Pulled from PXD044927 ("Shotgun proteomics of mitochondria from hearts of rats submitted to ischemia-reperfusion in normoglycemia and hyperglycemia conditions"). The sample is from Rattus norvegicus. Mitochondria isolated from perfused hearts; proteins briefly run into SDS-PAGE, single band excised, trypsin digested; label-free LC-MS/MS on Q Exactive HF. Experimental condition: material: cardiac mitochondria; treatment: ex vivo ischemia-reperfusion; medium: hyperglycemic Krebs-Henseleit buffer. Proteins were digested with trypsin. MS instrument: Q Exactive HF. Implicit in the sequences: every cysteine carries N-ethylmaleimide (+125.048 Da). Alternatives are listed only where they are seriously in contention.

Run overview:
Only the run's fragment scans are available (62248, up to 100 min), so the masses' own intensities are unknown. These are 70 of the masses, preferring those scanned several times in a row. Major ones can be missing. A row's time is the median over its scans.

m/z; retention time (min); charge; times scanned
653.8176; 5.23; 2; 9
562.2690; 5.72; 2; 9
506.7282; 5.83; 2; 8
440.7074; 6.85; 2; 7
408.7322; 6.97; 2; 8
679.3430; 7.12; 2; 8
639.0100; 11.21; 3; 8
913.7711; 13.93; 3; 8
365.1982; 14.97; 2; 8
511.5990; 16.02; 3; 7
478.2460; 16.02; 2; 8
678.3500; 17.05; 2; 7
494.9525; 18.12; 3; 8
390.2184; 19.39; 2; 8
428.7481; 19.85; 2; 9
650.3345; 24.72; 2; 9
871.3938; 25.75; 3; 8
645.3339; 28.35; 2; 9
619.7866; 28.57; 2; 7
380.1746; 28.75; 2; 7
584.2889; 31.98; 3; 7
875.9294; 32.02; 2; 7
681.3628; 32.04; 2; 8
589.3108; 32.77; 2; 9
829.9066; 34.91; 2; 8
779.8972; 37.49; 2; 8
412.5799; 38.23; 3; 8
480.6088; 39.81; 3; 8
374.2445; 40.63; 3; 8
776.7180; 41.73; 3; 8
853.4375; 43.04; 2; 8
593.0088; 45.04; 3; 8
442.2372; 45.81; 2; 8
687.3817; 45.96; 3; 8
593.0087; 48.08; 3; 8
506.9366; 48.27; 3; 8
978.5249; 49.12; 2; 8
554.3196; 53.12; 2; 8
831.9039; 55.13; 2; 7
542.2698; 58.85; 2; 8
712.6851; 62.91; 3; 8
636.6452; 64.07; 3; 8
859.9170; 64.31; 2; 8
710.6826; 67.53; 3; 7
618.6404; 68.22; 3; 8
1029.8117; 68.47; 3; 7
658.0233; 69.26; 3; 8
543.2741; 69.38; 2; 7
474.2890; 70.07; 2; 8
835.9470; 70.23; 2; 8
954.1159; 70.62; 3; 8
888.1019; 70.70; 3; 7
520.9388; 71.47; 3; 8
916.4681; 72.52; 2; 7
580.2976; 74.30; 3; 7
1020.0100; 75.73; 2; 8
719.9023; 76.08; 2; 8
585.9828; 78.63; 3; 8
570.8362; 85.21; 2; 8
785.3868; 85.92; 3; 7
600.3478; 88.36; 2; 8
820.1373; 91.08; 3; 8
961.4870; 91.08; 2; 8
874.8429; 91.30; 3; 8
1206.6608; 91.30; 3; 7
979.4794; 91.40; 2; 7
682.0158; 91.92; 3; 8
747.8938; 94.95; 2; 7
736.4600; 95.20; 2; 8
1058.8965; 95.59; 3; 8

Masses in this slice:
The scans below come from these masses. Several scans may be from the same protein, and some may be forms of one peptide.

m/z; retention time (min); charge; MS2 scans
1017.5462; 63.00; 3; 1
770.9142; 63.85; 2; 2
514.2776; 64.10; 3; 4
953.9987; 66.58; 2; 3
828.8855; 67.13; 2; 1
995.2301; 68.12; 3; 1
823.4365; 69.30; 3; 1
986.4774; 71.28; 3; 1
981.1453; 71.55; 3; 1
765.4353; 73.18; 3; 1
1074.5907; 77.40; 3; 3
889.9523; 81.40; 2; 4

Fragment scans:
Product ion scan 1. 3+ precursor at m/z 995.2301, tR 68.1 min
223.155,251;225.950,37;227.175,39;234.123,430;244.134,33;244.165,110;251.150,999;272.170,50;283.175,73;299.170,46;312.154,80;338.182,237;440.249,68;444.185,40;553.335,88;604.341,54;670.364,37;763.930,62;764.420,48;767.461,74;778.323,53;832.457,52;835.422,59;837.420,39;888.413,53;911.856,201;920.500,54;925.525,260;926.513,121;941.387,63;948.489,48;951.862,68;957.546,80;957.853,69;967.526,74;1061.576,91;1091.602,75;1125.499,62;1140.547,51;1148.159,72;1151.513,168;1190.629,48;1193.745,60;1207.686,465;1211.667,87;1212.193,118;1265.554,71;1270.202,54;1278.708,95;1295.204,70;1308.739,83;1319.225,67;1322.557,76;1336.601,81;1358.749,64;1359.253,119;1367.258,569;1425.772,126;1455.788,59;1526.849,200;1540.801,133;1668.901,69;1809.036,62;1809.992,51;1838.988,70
Peak identities: 251.150 -> b2+, 1367.258 -> y24++, 1207.686 -> y10+, 925.525 -> y7+, 223.155 -> a2+, 1540.801 -> y13+, 1425.772 -> y12+, 1359.253 -> y24-NH3++ isotope, 1278.708 -> y11+, 1211.667 -> y21++, 312.154 -> int. PVD, 283.175 -> int. PGK, 1838.988 -> y16+, 1668.901 -> y14+, 440.249 -> int. PVDK, 1358.749 -> y24-NH3++, 604.341 -> y10++, 1190.629 -> y10-NH3+, 299.170 -> int. IQG, 227.175 -> int. II
Best hit: IHPVDKLTIQGLKDFAPGKPLNCIIK, probable, 90%
Protein: Aconitate hydratase, mitochondrial (Aco2, Q9ER34)

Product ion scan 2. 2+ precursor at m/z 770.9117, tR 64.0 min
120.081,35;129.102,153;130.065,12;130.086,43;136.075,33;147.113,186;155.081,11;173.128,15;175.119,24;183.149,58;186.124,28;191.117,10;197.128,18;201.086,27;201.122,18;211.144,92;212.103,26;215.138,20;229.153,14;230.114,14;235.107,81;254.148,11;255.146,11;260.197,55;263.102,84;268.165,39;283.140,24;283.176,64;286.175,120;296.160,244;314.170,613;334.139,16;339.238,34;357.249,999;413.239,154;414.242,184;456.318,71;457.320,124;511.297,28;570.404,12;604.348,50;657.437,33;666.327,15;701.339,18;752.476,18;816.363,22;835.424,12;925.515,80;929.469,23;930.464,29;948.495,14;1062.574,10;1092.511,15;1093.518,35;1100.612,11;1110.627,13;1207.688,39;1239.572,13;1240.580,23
Compared with scan 1, this peptide measures about 1442.86 Da lighter. The peaks in common include scan 1's y7+, y10+ and y10++.
Peak identities: 147.113 -> y1+, 129.102 -> y1-H2O+, 263.102 -> b2+, 235.107 -> a2+, 925.515 -> y7+, 260.197 -> y2+, 604.348 -> y10++, 130.086 -> y1-NH3+, 1207.688 -> y10+, 120.081 -> imm(F), 334.139 -> b3+, 1110.627 -> y9+
Best hit: DFAPGKPLNCIIK, secure, 99%
Protein: Aconitate hydratase, mitochondrial (Aco2, Q9ER34)

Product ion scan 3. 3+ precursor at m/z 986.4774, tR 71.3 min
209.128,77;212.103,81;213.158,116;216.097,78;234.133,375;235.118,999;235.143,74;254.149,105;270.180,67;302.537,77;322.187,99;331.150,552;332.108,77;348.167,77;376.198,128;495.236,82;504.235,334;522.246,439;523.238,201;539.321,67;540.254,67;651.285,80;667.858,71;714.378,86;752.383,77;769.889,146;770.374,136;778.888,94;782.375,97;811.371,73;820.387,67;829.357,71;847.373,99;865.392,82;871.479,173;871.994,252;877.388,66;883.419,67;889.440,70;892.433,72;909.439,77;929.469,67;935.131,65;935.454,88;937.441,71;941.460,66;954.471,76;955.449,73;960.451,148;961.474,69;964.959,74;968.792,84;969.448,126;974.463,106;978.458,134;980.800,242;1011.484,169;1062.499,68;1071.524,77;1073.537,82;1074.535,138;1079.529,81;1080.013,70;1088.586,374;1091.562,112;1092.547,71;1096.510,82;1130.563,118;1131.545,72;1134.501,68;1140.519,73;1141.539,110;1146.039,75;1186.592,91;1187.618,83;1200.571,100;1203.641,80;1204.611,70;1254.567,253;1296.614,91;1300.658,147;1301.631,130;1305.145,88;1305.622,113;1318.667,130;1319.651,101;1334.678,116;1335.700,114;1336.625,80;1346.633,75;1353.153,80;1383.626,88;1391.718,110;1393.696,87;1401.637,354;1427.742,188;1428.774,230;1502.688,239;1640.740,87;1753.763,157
Peak identities: 235.118 -> b2+, 331.150 -> b3-H2O+, 522.246 -> y3-H2O+, 1401.637 -> y10+, 1254.567 -> y9+, 980.800 -> p-NH3+++, 1502.688 -> y11+, 523.238 -> y3-NH3+, 1011.484 -> y7+, 1753.763 -> y13+, 960.451 -> b9-H2O+, 1300.658 -> b12-H2O+, 769.889 -> b14-H2O++, 1074.535 -> b10-NH3+, 770.374 -> b14-NH3++, 978.458 -> b9+, 1318.667 -> b12+, 1301.631 -> b12-NH3+, 1091.562 -> b10+, 1200.571 -> b21-H2O++, 322.187 -> y2+, 847.373 -> b8-H2O+, 782.375 -> y5+, 778.888 -> b14++, 1296.614 -> y21-NH3++, 1186.592 -> b11-H2O+, 1383.626 -> y10-H2O+, 1305.145 -> y21++, 1187.618 -> b11-NH3+, 865.392 -> b8+, 1073.537 -> b10-H2O+, 212.103 -> int. PN, 1079.529 -> b19-H2O++, 651.285 -> y4-H2O+, 1353.153 -> y22-H2O++, 909.439 -> b16++, 964.959 -> b17-H2O++, 1140.519 -> y8+, 811.371 -> y12-H2O++, 892.433 -> y6-H2O+, 1080.013 -> b19-NH3++, 1204.611 -> b11+, 540.254 -> y3+, 820.387 -> y12++, 877.388 -> y13++
Best hit: HPNGTQETILLNHTFNETQIEW[+31.9898]FR, probable, 90%
Protein: Aconitate hydratase, mitochondrial (Aco2, Q9ER34)

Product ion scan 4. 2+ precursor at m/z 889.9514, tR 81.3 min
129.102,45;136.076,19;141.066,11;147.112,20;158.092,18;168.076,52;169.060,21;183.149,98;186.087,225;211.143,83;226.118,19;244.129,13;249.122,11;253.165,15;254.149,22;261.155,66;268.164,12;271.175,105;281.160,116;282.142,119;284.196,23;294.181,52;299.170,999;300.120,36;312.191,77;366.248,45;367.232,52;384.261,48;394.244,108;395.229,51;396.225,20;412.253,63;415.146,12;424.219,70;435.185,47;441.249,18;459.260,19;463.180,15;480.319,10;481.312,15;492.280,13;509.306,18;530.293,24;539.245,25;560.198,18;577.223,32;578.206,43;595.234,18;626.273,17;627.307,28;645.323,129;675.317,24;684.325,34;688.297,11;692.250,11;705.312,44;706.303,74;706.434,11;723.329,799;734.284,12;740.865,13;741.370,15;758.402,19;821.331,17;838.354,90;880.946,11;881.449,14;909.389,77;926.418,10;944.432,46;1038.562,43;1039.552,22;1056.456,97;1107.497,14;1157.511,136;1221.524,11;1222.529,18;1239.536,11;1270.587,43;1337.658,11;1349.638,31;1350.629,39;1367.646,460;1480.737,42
Peak identities: 299.170 -> b3+, 723.329 -> y6+, 1367.646 -> y12+, 186.087 -> b2+, 1157.511 -> y10+, 645.323 -> int. PLTFAD, 282.142 -> b3-NH3+, 281.160 -> b3-H2O+, 394.244 -> b4-H2O+, 271.175 -> a3+, 183.149 -> int. LP-CO, 1056.456 -> y9+, 838.354 -> y7+, 211.143 -> int. LP, 312.191 -> int. PLT, 909.389 -> y8+, 706.303 -> y6-NH3+, 424.219 -> y3+, 261.155 -> y2+, 412.253 -> b4+, 168.076 -> b2-H2O+, 294.181 -> int. PLT-H2O, 395.229 -> b4-NH3+, 384.261 -> a4+, 435.185 -> int. TFAD, 129.102 -> y1-H2O+, 705.312 -> y6-H2O+, 1038.562 -> b10-H2O+, 1270.587 -> y11+, 1480.737 -> y13+, 1350.629 -> y12-NH3+, 300.120 -> int. DPS, 684.325 -> y12++, 577.223 -> int. PSDYN, 1349.638 -> y12-H2O+, 539.245 -> y4+, 530.293 -> int. PLTFA, 675.317 -> y12-H2O++, 284.196 -> int. GLL, 1039.552 -> b10-NH3+, 169.060 -> b2-NH3+, 147.112 -> y1+, 459.260 -> int. PLTF, 136.076 -> imm(Y), 509.306 -> b5+, 158.092 -> a2+, 821.331 -> y7-NH3+, 626.273 -> y5+, 741.370 -> y13++ isotope, 481.312 -> a5+, 463.180 -> int. PSDY, 881.449 -> p-H2O++ isotope, 244.129 -> y2-NH3+, 740.865 -> y13++, 492.280 -> b5-NH3+, 415.146 -> int. DPSD, 880.946 -> p-H2O++, 249.122 -> int. TF, 1337.658 -> b13-H2O+
Best hit: QGLLPLTFADPSDYNK, secure, 99%
Protein: Aconitate hydratase, mitochondrial (Aco2, Q9ER34)

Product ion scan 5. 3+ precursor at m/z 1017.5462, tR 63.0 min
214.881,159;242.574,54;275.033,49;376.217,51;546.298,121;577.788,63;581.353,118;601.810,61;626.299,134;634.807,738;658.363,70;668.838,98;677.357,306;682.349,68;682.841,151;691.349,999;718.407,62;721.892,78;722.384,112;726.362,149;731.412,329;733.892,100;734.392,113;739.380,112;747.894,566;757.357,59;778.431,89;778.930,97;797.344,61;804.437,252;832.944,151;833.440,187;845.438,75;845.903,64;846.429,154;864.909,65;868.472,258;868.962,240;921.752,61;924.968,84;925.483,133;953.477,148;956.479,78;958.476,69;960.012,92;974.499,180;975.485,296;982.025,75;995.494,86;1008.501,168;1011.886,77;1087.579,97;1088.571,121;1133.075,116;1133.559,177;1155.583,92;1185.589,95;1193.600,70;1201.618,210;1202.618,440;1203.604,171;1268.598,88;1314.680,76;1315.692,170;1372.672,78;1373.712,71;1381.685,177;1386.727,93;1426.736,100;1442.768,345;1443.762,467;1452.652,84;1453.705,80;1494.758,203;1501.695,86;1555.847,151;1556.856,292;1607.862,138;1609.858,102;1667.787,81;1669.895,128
Peak identities: 691.349 -> b12++, 634.807 -> b11++, 747.894 -> b13++, 1443.762 -> y14+, 1202.618 -> y11+, 731.412 -> y7+, 975.485 -> y9+, 1556.856 -> y15+, 868.472 -> b16++, 804.437 -> b14++, 1494.758 -> b13+, 833.440 -> b15++ isotope, 1381.685 -> b12+, 1315.692 -> y12+, 846.429 -> y8+, 832.944 -> b15++, 682.841 -> b12-NH3++, 726.362 -> b6+, 953.477 -> b8+, 1607.862 -> b14+, 626.299 -> b11-NH3++, 1669.895 -> y16+, 546.298 -> y5+, 1088.571 -> y10+, 722.384 -> y14++, 739.380 -> b13-NH3++, 1426.736 -> y14-NH3+, 778.930 -> y15++, 1185.589 -> y11-NH3+, 1386.727 -> y13+, 1268.598 -> b11+, 1011.886 -> p-NH3+++, 982.025 -> b18++, 658.363 -> y12++, 958.476 -> y9-NH3+, 682.349 -> b12-H2O++, 577.788 -> b10++, 601.810 -> y11++
Best hit: FRGHLDNISNNLLIGAINIEN[+0.9840]GKANSVR, secure, 98%
Protein: Aconitate hydratase, mitochondrial (Aco2, Q9ER34)

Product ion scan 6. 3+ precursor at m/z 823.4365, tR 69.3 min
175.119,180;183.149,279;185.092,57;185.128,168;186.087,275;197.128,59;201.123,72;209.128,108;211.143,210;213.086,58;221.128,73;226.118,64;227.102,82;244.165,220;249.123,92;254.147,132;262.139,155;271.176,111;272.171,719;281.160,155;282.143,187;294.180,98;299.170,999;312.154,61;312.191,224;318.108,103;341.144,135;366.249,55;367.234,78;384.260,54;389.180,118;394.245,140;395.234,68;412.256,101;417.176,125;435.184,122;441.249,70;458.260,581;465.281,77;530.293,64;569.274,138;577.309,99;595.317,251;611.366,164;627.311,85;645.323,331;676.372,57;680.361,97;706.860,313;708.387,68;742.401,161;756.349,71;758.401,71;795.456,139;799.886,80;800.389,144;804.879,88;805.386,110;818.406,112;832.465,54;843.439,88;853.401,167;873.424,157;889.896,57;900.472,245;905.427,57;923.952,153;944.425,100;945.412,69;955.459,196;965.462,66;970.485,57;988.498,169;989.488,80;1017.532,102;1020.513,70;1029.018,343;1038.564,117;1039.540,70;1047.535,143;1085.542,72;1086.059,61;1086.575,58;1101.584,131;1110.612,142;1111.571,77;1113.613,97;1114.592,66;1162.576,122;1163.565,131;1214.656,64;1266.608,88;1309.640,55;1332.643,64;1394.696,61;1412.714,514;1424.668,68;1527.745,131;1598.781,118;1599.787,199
Relative to scan 4, this peptide measures about 689.40 Da heavier. Recurring here: that scan's b2+, b3+ and b4+. Shifted by that mass, divided by the ion's charge: scan 4's y3+ to 1113.613 (y9+ here), y6+ to 1412.714 (y12+ here), y7+ to 1527.745 (y13+ here), y8+ to 1598.781 (y14+ here), y12++ to 1029.018 (y18++ here).
Peak identities: 299.170 -> b3+, 458.260 -> y4+, 1412.714 -> y12+, 1029.018 -> y18++, 645.323 -> int. PLTFAD, 706.860 -> y12++, 186.087 -> b2+, 595.317 -> y5+, 312.191 -> int. PLT, 1599.787 -> y14+ isotope, 282.143 -> b3-NH3+, 873.424 -> y15++, 262.139 -> y2+, 281.160 -> b3-H2O+, 923.952 -> y16++, 800.389 -> y14++ isotope, 394.245 -> b4-H2O+, 1527.745 -> y13+, 435.184 -> int. TFAD, 1598.781 -> y14+, 1038.564 -> b10-H2O+, 271.176 -> a3+, 412.256 -> b4+, 577.309 -> y5-H2O+, 294.180 -> int. PLT-H2O, 1113.613 -> y9+, 799.886 -> y14++, 1039.540 -> b10-NH3+, 1020.513 -> y18-NH3++, 395.234 -> b4-NH3+, 530.293 -> int. PLTFA, 1394.696 -> y12-H2O+, 312.154 -> int. PVD, 384.260 -> a4+
Best hit: QGLLPLTFADPSDYNKIHPVDK, secure, 99%
Protein: Aconitate hydratase, mitochondrial (Aco2, Q9ER34)

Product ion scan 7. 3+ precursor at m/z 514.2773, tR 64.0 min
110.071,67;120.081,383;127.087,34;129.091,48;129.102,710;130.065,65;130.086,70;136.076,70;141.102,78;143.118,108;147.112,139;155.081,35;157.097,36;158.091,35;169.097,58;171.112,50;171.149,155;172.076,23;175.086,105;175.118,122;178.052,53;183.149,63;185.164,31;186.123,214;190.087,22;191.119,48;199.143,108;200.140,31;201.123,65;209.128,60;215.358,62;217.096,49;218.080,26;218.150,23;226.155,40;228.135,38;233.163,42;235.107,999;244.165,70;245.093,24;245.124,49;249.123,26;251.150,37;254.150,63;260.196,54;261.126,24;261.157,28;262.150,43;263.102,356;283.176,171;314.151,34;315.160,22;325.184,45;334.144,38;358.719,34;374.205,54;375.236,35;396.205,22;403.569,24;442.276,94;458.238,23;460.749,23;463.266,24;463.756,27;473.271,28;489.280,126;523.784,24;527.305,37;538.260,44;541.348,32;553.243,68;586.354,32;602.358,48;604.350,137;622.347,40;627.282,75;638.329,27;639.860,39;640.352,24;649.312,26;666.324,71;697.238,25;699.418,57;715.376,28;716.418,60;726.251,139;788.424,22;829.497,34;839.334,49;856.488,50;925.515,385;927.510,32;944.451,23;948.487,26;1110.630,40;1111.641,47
The same neutral mass as scan 2, in a different charge state and at about the same time. Recurring here: scan 2's b2+, b3+, y1+, y2+, y7+, y9+ and y10++.
Peak identities: 235.107 -> a2+, 129.102 -> y1-H2O+, 925.515 -> y7+, 120.081 -> imm(F), 263.102 -> b2+, 283.176 -> int. PGK, 147.112 -> y1+, 604.350 -> y10++, 666.324 -> int. PLNCI, 130.086 -> y1-NH3+, 553.243 -> int. PLNC, 260.196 -> y2+, 1111.641 -> y9+ isotope, 325.184 -> int. PLN, 1110.630 -> y9+, 639.860 -> y11++, 334.144 -> b3+, 527.305 -> y8++, 715.376 -> y5+, 463.266 -> y7++, 245.093 -> b2-H2O+
Best hit: DFAPGKPLNCIIK, secure, 99%
Protein: Aconitate hydratase, mitochondrial (Aco2, Q9ER34)

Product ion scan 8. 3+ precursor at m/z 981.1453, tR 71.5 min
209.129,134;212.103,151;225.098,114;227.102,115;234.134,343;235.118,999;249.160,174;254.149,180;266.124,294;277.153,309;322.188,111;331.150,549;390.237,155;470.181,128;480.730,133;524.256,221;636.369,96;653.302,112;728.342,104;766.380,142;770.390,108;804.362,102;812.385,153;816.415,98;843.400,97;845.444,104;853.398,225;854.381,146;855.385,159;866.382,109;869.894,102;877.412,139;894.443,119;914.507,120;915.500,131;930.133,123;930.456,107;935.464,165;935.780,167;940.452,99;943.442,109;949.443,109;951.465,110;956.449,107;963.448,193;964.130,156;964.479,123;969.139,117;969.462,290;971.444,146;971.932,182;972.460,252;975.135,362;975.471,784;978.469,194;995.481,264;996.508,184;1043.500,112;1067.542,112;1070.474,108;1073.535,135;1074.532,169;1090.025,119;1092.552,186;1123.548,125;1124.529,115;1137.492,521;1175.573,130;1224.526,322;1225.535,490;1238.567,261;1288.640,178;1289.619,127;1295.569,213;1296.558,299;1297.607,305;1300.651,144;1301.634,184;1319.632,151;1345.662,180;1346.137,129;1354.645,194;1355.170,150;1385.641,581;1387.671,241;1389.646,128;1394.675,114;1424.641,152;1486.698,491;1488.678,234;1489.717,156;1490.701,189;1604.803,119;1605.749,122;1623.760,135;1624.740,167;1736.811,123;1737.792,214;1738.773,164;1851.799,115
Relative to scan 3, the neutral mass is about 16.00 Da lighter. Shared peaks include scan 3's b2+, b9+ and y2+. Moved by the same mass: that scan's y3+ to 524.256, y5+ to 766.380, y7+ to 995.481, y8+ to 1124.529, y9+ to 1238.567.
Peak identities: 235.118 -> b2+, 975.471 -> p-NH3+++, 1385.641 -> y10+, 331.150 -> b3-H2O+, 1486.698 -> y11+, 975.135 -> p-H2O+++, 995.481 -> y7+, 1238.567 -> y9+, 524.256 -> y3+, 1737.792 -> y13+, 978.469 -> b9+, 1301.634 -> b12-NH3+, 1345.662 -> y22-NH3++, 1288.640 -> y21-NH3++, 1074.532 -> b10-NH3+, 812.385 -> y12++, 1300.651 -> b12-H2O+, 766.380 -> y5+, 877.412 -> y6-NH3+, 1073.535 -> b10-H2O+, 1623.760 -> y12+, 480.730 -> b9-H2O++, 1605.749 -> y12-H2O+, 894.443 -> y6+, 1124.529 -> y8+, 653.302 -> y4+, 322.188 -> y2+, 770.390 -> b14-NH3++
Best hit: HPNGTQETILLNHTFNETQIEW[+15.9949]FR, probable, 90%
Protein: Aconitate hydratase, mitochondrial (Aco2, Q9ER34)

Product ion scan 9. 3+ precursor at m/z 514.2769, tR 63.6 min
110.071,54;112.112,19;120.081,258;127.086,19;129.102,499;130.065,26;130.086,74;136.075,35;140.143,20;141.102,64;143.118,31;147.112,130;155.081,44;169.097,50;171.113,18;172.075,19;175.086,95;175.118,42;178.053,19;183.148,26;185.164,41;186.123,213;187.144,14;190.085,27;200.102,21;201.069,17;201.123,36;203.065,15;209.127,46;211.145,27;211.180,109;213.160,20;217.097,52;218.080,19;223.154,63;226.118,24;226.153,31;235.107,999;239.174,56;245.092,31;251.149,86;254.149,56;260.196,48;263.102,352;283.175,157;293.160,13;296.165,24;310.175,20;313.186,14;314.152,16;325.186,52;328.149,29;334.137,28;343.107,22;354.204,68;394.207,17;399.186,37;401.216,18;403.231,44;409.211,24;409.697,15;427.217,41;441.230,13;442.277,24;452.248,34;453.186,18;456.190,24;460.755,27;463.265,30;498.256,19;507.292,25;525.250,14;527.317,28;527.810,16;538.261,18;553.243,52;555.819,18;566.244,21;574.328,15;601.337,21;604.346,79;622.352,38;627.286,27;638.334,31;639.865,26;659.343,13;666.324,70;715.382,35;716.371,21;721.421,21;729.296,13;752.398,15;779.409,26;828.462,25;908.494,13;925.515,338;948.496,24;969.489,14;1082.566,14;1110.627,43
Same neutral mass as scan 2, at another charge and at about the same time. Recurring here: that scan's b2+, b3+, y1+, y2+, y7+, y9+ and y10++.
Peak identities: 235.107 -> a2+, 129.102 -> y1-H2O+, 263.102 -> b2+, 925.515 -> y7+, 120.081 -> imm(F), 186.123 -> int. GK, 283.175 -> int. PGK, 147.112 -> y1+, 604.346 -> y10++, 130.086 -> y1-NH3+, 666.324 -> int. PLNCI, 141.102 -> int. AP-CO, 553.243 -> int. PLNC, 325.186 -> int. PLN, 169.097 -> int. AP, 260.196 -> y2+, 403.231 -> y10+++, 155.081 -> int. PG, 1110.627 -> y9+, 715.382 -> y5+, 226.153 -> int. KP, 245.092 -> b2-H2O+, 463.265 -> y7++, 334.137 -> b3+, 211.145 -> int. PL, 639.865 -> y11++, 183.148 -> int. PL-CO, 779.409 -> int. PLNCII, 828.462 -> y6+, 226.118 -> int. APG, 456.190 -> int. LNC, 343.107 -> int. NC, 601.337 -> y4+, 127.086 -> int. PG-CO, 555.819 -> y9++, 187.144 -> y3++, 908.494 -> y7-NH3+
Best hit: DFAPGKPLNCIIK, secure, 99%
Protein: Aconitate hydratase, mitochondrial (Aco2, Q9ER34)

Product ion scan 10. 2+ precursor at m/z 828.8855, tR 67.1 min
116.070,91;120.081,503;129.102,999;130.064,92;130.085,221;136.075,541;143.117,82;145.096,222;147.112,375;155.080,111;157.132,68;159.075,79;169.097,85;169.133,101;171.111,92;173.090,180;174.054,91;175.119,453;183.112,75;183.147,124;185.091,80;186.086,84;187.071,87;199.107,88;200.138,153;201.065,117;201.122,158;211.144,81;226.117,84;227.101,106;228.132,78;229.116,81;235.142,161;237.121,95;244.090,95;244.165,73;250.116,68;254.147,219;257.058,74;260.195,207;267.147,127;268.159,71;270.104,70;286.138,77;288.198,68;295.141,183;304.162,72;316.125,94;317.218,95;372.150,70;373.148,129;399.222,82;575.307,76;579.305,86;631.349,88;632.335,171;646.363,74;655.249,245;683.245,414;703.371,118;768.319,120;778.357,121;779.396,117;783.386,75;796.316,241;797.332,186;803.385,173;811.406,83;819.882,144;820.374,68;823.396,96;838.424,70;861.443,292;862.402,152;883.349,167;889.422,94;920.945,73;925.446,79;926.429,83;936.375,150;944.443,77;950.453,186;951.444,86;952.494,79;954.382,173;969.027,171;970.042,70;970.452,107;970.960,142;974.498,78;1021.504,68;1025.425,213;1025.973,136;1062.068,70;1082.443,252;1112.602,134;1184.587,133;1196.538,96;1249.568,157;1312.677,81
Peak identities: 129.102 -> y1-H2O+, 683.245 -> b5+, 147.112 -> y1+, 861.443 -> y8+, 1082.443 -> b10+, 655.249 -> a5+, 796.316 -> b6+, 130.085 -> y1-NH3+, 1025.425 -> b9+, 260.195 -> y2+, 954.382 -> b8+, 632.335 -> y5+, 883.349 -> b7+, 936.375 -> b8-H2O+, 819.882 -> p-H2O++, 373.148 -> int. GPW[+31.9898], 703.371 -> y6+, 201.065 -> a1+, 226.117 -> int. AGP, 575.307 -> y4+, 820.374 -> p-NH3++
Best hit: CTTDHISAAGPW[+31.9898]LK, probable, 90%
Protein: Aconitate hydratase, mitochondrial (Aco2, Q9ER34)

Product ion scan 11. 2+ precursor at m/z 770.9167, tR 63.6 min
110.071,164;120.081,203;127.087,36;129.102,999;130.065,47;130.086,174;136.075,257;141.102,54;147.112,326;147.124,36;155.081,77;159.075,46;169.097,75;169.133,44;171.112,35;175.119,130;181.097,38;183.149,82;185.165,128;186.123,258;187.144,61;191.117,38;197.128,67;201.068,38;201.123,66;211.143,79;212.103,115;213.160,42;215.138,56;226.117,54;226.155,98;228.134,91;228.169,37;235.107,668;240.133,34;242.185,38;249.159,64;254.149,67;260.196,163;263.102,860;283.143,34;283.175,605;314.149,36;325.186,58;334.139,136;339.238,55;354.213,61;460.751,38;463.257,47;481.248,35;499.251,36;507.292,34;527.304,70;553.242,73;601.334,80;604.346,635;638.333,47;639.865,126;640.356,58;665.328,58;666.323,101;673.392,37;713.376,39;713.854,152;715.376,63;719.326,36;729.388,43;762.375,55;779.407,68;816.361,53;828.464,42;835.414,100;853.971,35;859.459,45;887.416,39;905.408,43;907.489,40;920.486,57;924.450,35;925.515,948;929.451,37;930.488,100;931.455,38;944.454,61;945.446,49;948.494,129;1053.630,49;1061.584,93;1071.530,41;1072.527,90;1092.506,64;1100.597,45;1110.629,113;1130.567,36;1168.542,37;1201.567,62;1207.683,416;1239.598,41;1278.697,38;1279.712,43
The same neutral mass as scan 7, in a different charge state and at about the same time. Recurring here: that scan's y2+, y5+, y7+, y7++, y8++, y9+, y10++ and y11++.
Peak identities: 129.102 -> y1-H2O+, 925.515 -> y7+, 263.102 -> b2+, 235.107 -> a2+, 604.346 -> y10++, 283.175 -> int. PGK, 1207.683 -> y10+, 147.112 -> y1+, 186.123 -> int. GK, 120.081 -> imm(F), 130.086 -> y1-NH3+, 260.196 -> y2+, 334.139 -> b3+, 639.865 -> y11++, 1110.629 -> y9+, 666.323 -> int. PLNCI, 226.155 -> int. KP, 228.134 -> int. LN, 183.149 -> int. PL-CO, 601.334 -> y4+, 211.143 -> int. PL, 155.081 -> int. PG, 169.097 -> int. AP, 553.242 -> int. PLNC, 527.304 -> y8++, 779.407 -> int. PLNCII, 715.376 -> y5+, 354.213 -> int. APGK, 325.186 -> int. PLN, 339.238 -> int. KPL, 141.102 -> int. AP-CO, 226.117 -> int. APG, 463.257 -> y7++, 828.464 -> y6+, 242.185 -> y2-H2O+, 1168.542 -> b10+, 127.087 -> int. PG-CO
Best hit: DFAPGKPLNCIIK, secure, 99%
Protein: Aconitate hydratase, mitochondrial (Aco2, Q9ER34)

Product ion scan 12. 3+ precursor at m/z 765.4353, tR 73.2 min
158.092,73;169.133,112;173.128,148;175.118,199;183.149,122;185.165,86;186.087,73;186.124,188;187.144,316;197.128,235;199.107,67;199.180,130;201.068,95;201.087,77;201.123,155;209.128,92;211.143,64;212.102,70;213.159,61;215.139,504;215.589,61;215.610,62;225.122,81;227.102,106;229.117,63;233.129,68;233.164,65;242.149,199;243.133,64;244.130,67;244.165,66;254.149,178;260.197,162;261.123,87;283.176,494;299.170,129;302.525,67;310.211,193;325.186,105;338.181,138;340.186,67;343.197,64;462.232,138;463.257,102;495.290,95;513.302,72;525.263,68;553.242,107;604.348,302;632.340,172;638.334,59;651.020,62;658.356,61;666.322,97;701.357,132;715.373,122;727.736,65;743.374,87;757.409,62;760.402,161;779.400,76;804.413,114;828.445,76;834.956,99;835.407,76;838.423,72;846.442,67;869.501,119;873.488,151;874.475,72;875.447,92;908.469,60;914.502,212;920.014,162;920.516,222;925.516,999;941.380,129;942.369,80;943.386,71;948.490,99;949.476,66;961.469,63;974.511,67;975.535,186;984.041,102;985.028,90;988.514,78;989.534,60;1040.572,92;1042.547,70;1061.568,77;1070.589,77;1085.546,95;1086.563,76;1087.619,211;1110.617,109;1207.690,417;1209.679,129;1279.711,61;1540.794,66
Relative to scan 1, the neutral mass is about 689.38 Da lighter. The peaks in common include scan 1's y7+, y10+, y10++ and y13+.
Peak identities: 925.516 -> y7+, 215.139 -> b2+, 283.176 -> int. PGK, 1207.690 -> y10+, 187.144 -> y3++, 604.348 -> y10++, 197.128 -> b2-H2O+, 920.516 -> y16++ isotope, 1087.619 -> b10+, 310.211 -> b3-H2O+, 975.535 -> y17-NH3++, 260.197 -> y2+, 920.014 -> y16++, 462.232 -> int. KDFA, 299.170 -> int. IQG, 715.373 -> y5+, 869.501 -> b8+, 1110.617 -> y9+, 553.242 -> int. PLNC, 325.186 -> int. PLN, 463.257 -> y7++, 984.041 -> y17++, 834.956 -> y14++, 666.322 -> int. PLNCI, 495.290 -> b5-H2O+, 1040.572 -> y18++, 1070.589 -> b10-NH3+, 513.302 -> b5+, 1540.794 -> y13+, 727.736 -> y19+++, 343.197 -> int. TIQ
Best hit: LTIQGLKDFAPGKPLNCIIK, secure, 99%
Protein: Aconitate hydratase, mitochondrial (Aco2, Q9ER34)

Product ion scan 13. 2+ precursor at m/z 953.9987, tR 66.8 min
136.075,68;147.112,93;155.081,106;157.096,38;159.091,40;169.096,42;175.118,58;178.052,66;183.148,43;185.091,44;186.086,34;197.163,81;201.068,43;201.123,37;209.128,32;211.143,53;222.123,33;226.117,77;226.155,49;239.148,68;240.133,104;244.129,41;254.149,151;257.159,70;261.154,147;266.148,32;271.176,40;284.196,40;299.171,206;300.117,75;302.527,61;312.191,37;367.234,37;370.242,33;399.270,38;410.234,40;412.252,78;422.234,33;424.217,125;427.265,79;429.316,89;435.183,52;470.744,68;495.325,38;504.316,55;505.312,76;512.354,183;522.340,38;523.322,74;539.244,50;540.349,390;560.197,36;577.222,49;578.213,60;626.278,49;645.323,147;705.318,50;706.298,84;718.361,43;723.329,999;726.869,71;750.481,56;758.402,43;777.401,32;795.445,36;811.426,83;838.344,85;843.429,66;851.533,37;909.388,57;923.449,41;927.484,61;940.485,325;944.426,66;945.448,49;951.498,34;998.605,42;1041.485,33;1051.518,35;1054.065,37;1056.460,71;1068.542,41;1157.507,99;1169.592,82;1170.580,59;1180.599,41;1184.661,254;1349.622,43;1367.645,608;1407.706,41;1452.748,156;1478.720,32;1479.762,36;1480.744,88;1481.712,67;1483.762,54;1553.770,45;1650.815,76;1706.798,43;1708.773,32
Compared with scan 4, the neutral mass is about 128.09 Da heavier. The peaks in common include scan 4's y4+, y5+, y6+, y7+, y8+, y9+, y10+ and y12+. Shifted by that mass: that scan's b3+ to 427.265 (b4+ here), b4+ to 540.349 (b5+ here).
Peak identities: 723.329 -> y6+, 1367.645 -> y12+, 540.349 -> b5+, 1184.661 -> b11+, 299.171 -> int. QGL, 512.354 -> a5+, 645.323 -> int. PLTFAD, 261.154 -> y2+, 424.217 -> y3+, 240.133 -> b2-NH3+, 1157.507 -> y10+, 147.112 -> y1+, 838.344 -> y7+, 706.298 -> y6-NH3+, 427.265 -> b4+, 412.252 -> int. QGLL, 1650.815 -> y15+, 300.117 -> int. DPS, 523.322 -> b5-NH3+, 1056.460 -> y9+, 257.159 -> b2+, 239.148 -> b2-H2O+, 136.075 -> imm(Y), 909.388 -> y8+, 750.481 -> b7+, 1483.762 -> b14+, 211.143 -> int. LP, 435.183 -> int. TFAD, 705.318 -> y6-H2O+, 539.244 -> y4+, 577.222 -> int. PSDYN, 626.278 -> y5+, 185.091 -> int. PS, 183.148 -> int. LP-CO, 1349.622 -> y12-H2O+, 998.605 -> b9+, 244.129 -> y2-NH3+, 410.234 -> b4-NH3+, 284.196 -> int. GLL, 157.096 -> int. PS-CO, 399.270 -> a4+, 522.340 -> b5-H2O+, 312.191 -> int. PLT, 851.533 -> b8+, 186.086 -> int. QG
Best hit: KQGLLPLTFADPSDYNK, secure, 99%
Protein: Aconitate hydratase, mitochondrial (Aco2, Q9ER34)

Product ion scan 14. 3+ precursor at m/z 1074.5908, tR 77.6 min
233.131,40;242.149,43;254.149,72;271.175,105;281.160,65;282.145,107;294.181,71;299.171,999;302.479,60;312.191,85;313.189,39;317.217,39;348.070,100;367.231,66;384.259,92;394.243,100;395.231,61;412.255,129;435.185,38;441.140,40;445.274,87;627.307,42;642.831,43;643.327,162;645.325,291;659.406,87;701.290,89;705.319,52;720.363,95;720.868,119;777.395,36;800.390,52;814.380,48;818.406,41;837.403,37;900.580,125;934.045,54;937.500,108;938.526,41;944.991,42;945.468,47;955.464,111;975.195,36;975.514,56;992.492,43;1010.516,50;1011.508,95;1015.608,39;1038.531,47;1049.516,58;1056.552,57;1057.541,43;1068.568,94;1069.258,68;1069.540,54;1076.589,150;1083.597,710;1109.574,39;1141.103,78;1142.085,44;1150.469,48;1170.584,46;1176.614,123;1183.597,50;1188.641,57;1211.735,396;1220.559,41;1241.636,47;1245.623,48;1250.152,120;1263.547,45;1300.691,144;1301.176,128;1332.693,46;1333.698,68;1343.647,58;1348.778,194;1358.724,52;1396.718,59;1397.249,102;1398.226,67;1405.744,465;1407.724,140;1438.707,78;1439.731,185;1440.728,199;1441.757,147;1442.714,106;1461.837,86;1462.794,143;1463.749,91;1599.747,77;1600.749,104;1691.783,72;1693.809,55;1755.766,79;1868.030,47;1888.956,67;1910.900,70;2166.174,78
Relative to scan 6, this peptide measures about 753.46 Da heavier. Recurring here: that scan's b3+ and b4+. Shifted by that mass, divided by the ion's charge: that scan's y2+ to 1015.608 (y9+ here), y4+ to 1211.735 (y11+ here), y5+ to 1348.778 (y12+ here), y12+ to 2166.174 (y19+ here), y12++ to 1083.597 (y19++ here).
Peak identities: 299.171 -> b3+, 1083.597 -> y19++, 1405.744 -> y25++, 1211.735 -> y11+, 1348.778 -> y12+, 1300.691 -> y23++, 412.255 -> b4+, 900.580 -> y8+, 1176.614 -> y21++, 1250.152 -> y22++, 937.500 -> b17++, 282.145 -> b3-NH3+, 271.175 -> a3+, 1397.249 -> y25-NH3++, 394.243 -> b4-H2O+, 1068.568 -> p-H2O+++, 384.259 -> a4+, 659.406 -> y6+, 445.274 -> y4+, 312.191 -> int. PLT, 1141.103 -> y20++, 2166.174 -> y19+, 294.181 -> int. PLT-H2O, 281.160 -> b3-H2O+, 395.231 -> b4-NH3+, 1396.718 -> y25-H2O++, 1056.552 -> b10+, 934.045 -> y16++, 705.319 -> int. PSDYNK, 1241.636 -> y22-NH3++, 1332.693 -> b24++, 242.149 -> int. IQ, 317.217 -> y3+, 1015.608 -> y9+, 435.185 -> int. TFAD, 975.195 -> y26+++
Best hit: QGLLPLTFADPSDYNKIHPVDKLTIQGLK, secure, 99%
Protein: Aconitate hydratase, mitochondrial (Aco2, Q9ER34)

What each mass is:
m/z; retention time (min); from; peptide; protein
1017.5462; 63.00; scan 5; FRGHLDNISNNLLIGAINIEN[+0.9840]GKANSVR; Aco2
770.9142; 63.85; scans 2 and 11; DFAPGKPLNCIIK; Aco2
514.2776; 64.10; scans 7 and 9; DFAPGKPLNCIIK; Aco2
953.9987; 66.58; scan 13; KQGLLPLTFADPSDYNK; Aco2
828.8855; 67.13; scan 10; CTTDHISAAGPW[+31.9898]LK; Aco2
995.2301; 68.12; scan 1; IHPVDKLTIQGLKDFAPGKPLNCIIK; Aco2
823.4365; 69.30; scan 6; QGLLPLTFADPSDYNKIHPVDK; Aco2
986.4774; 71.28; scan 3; HPNGTQETILLNHTFNETQIEW[+31.9898]FR; Aco2
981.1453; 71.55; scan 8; HPNGTQETILLNHTFNETQIEW[+15.9949]FR; Aco2
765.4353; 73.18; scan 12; LTIQGLKDFAPGKPLNCIIK; Aco2
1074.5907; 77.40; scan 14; QGLLPLTFADPSDYNKIHPVDKLTIQGLK; Aco2
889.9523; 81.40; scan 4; QGLLPLTFADPSDYNK; Aco2

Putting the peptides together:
- Scans 1, 2, 3, 4, 5, 6, 7, 8, 9, 10, 11, 12, 13 and 14: 10 peptides of Aconitate hydratase, mitochondrial (Aco2, Q9ER34). These scans cover residues 592-633 and 701-767 of its 780 residues.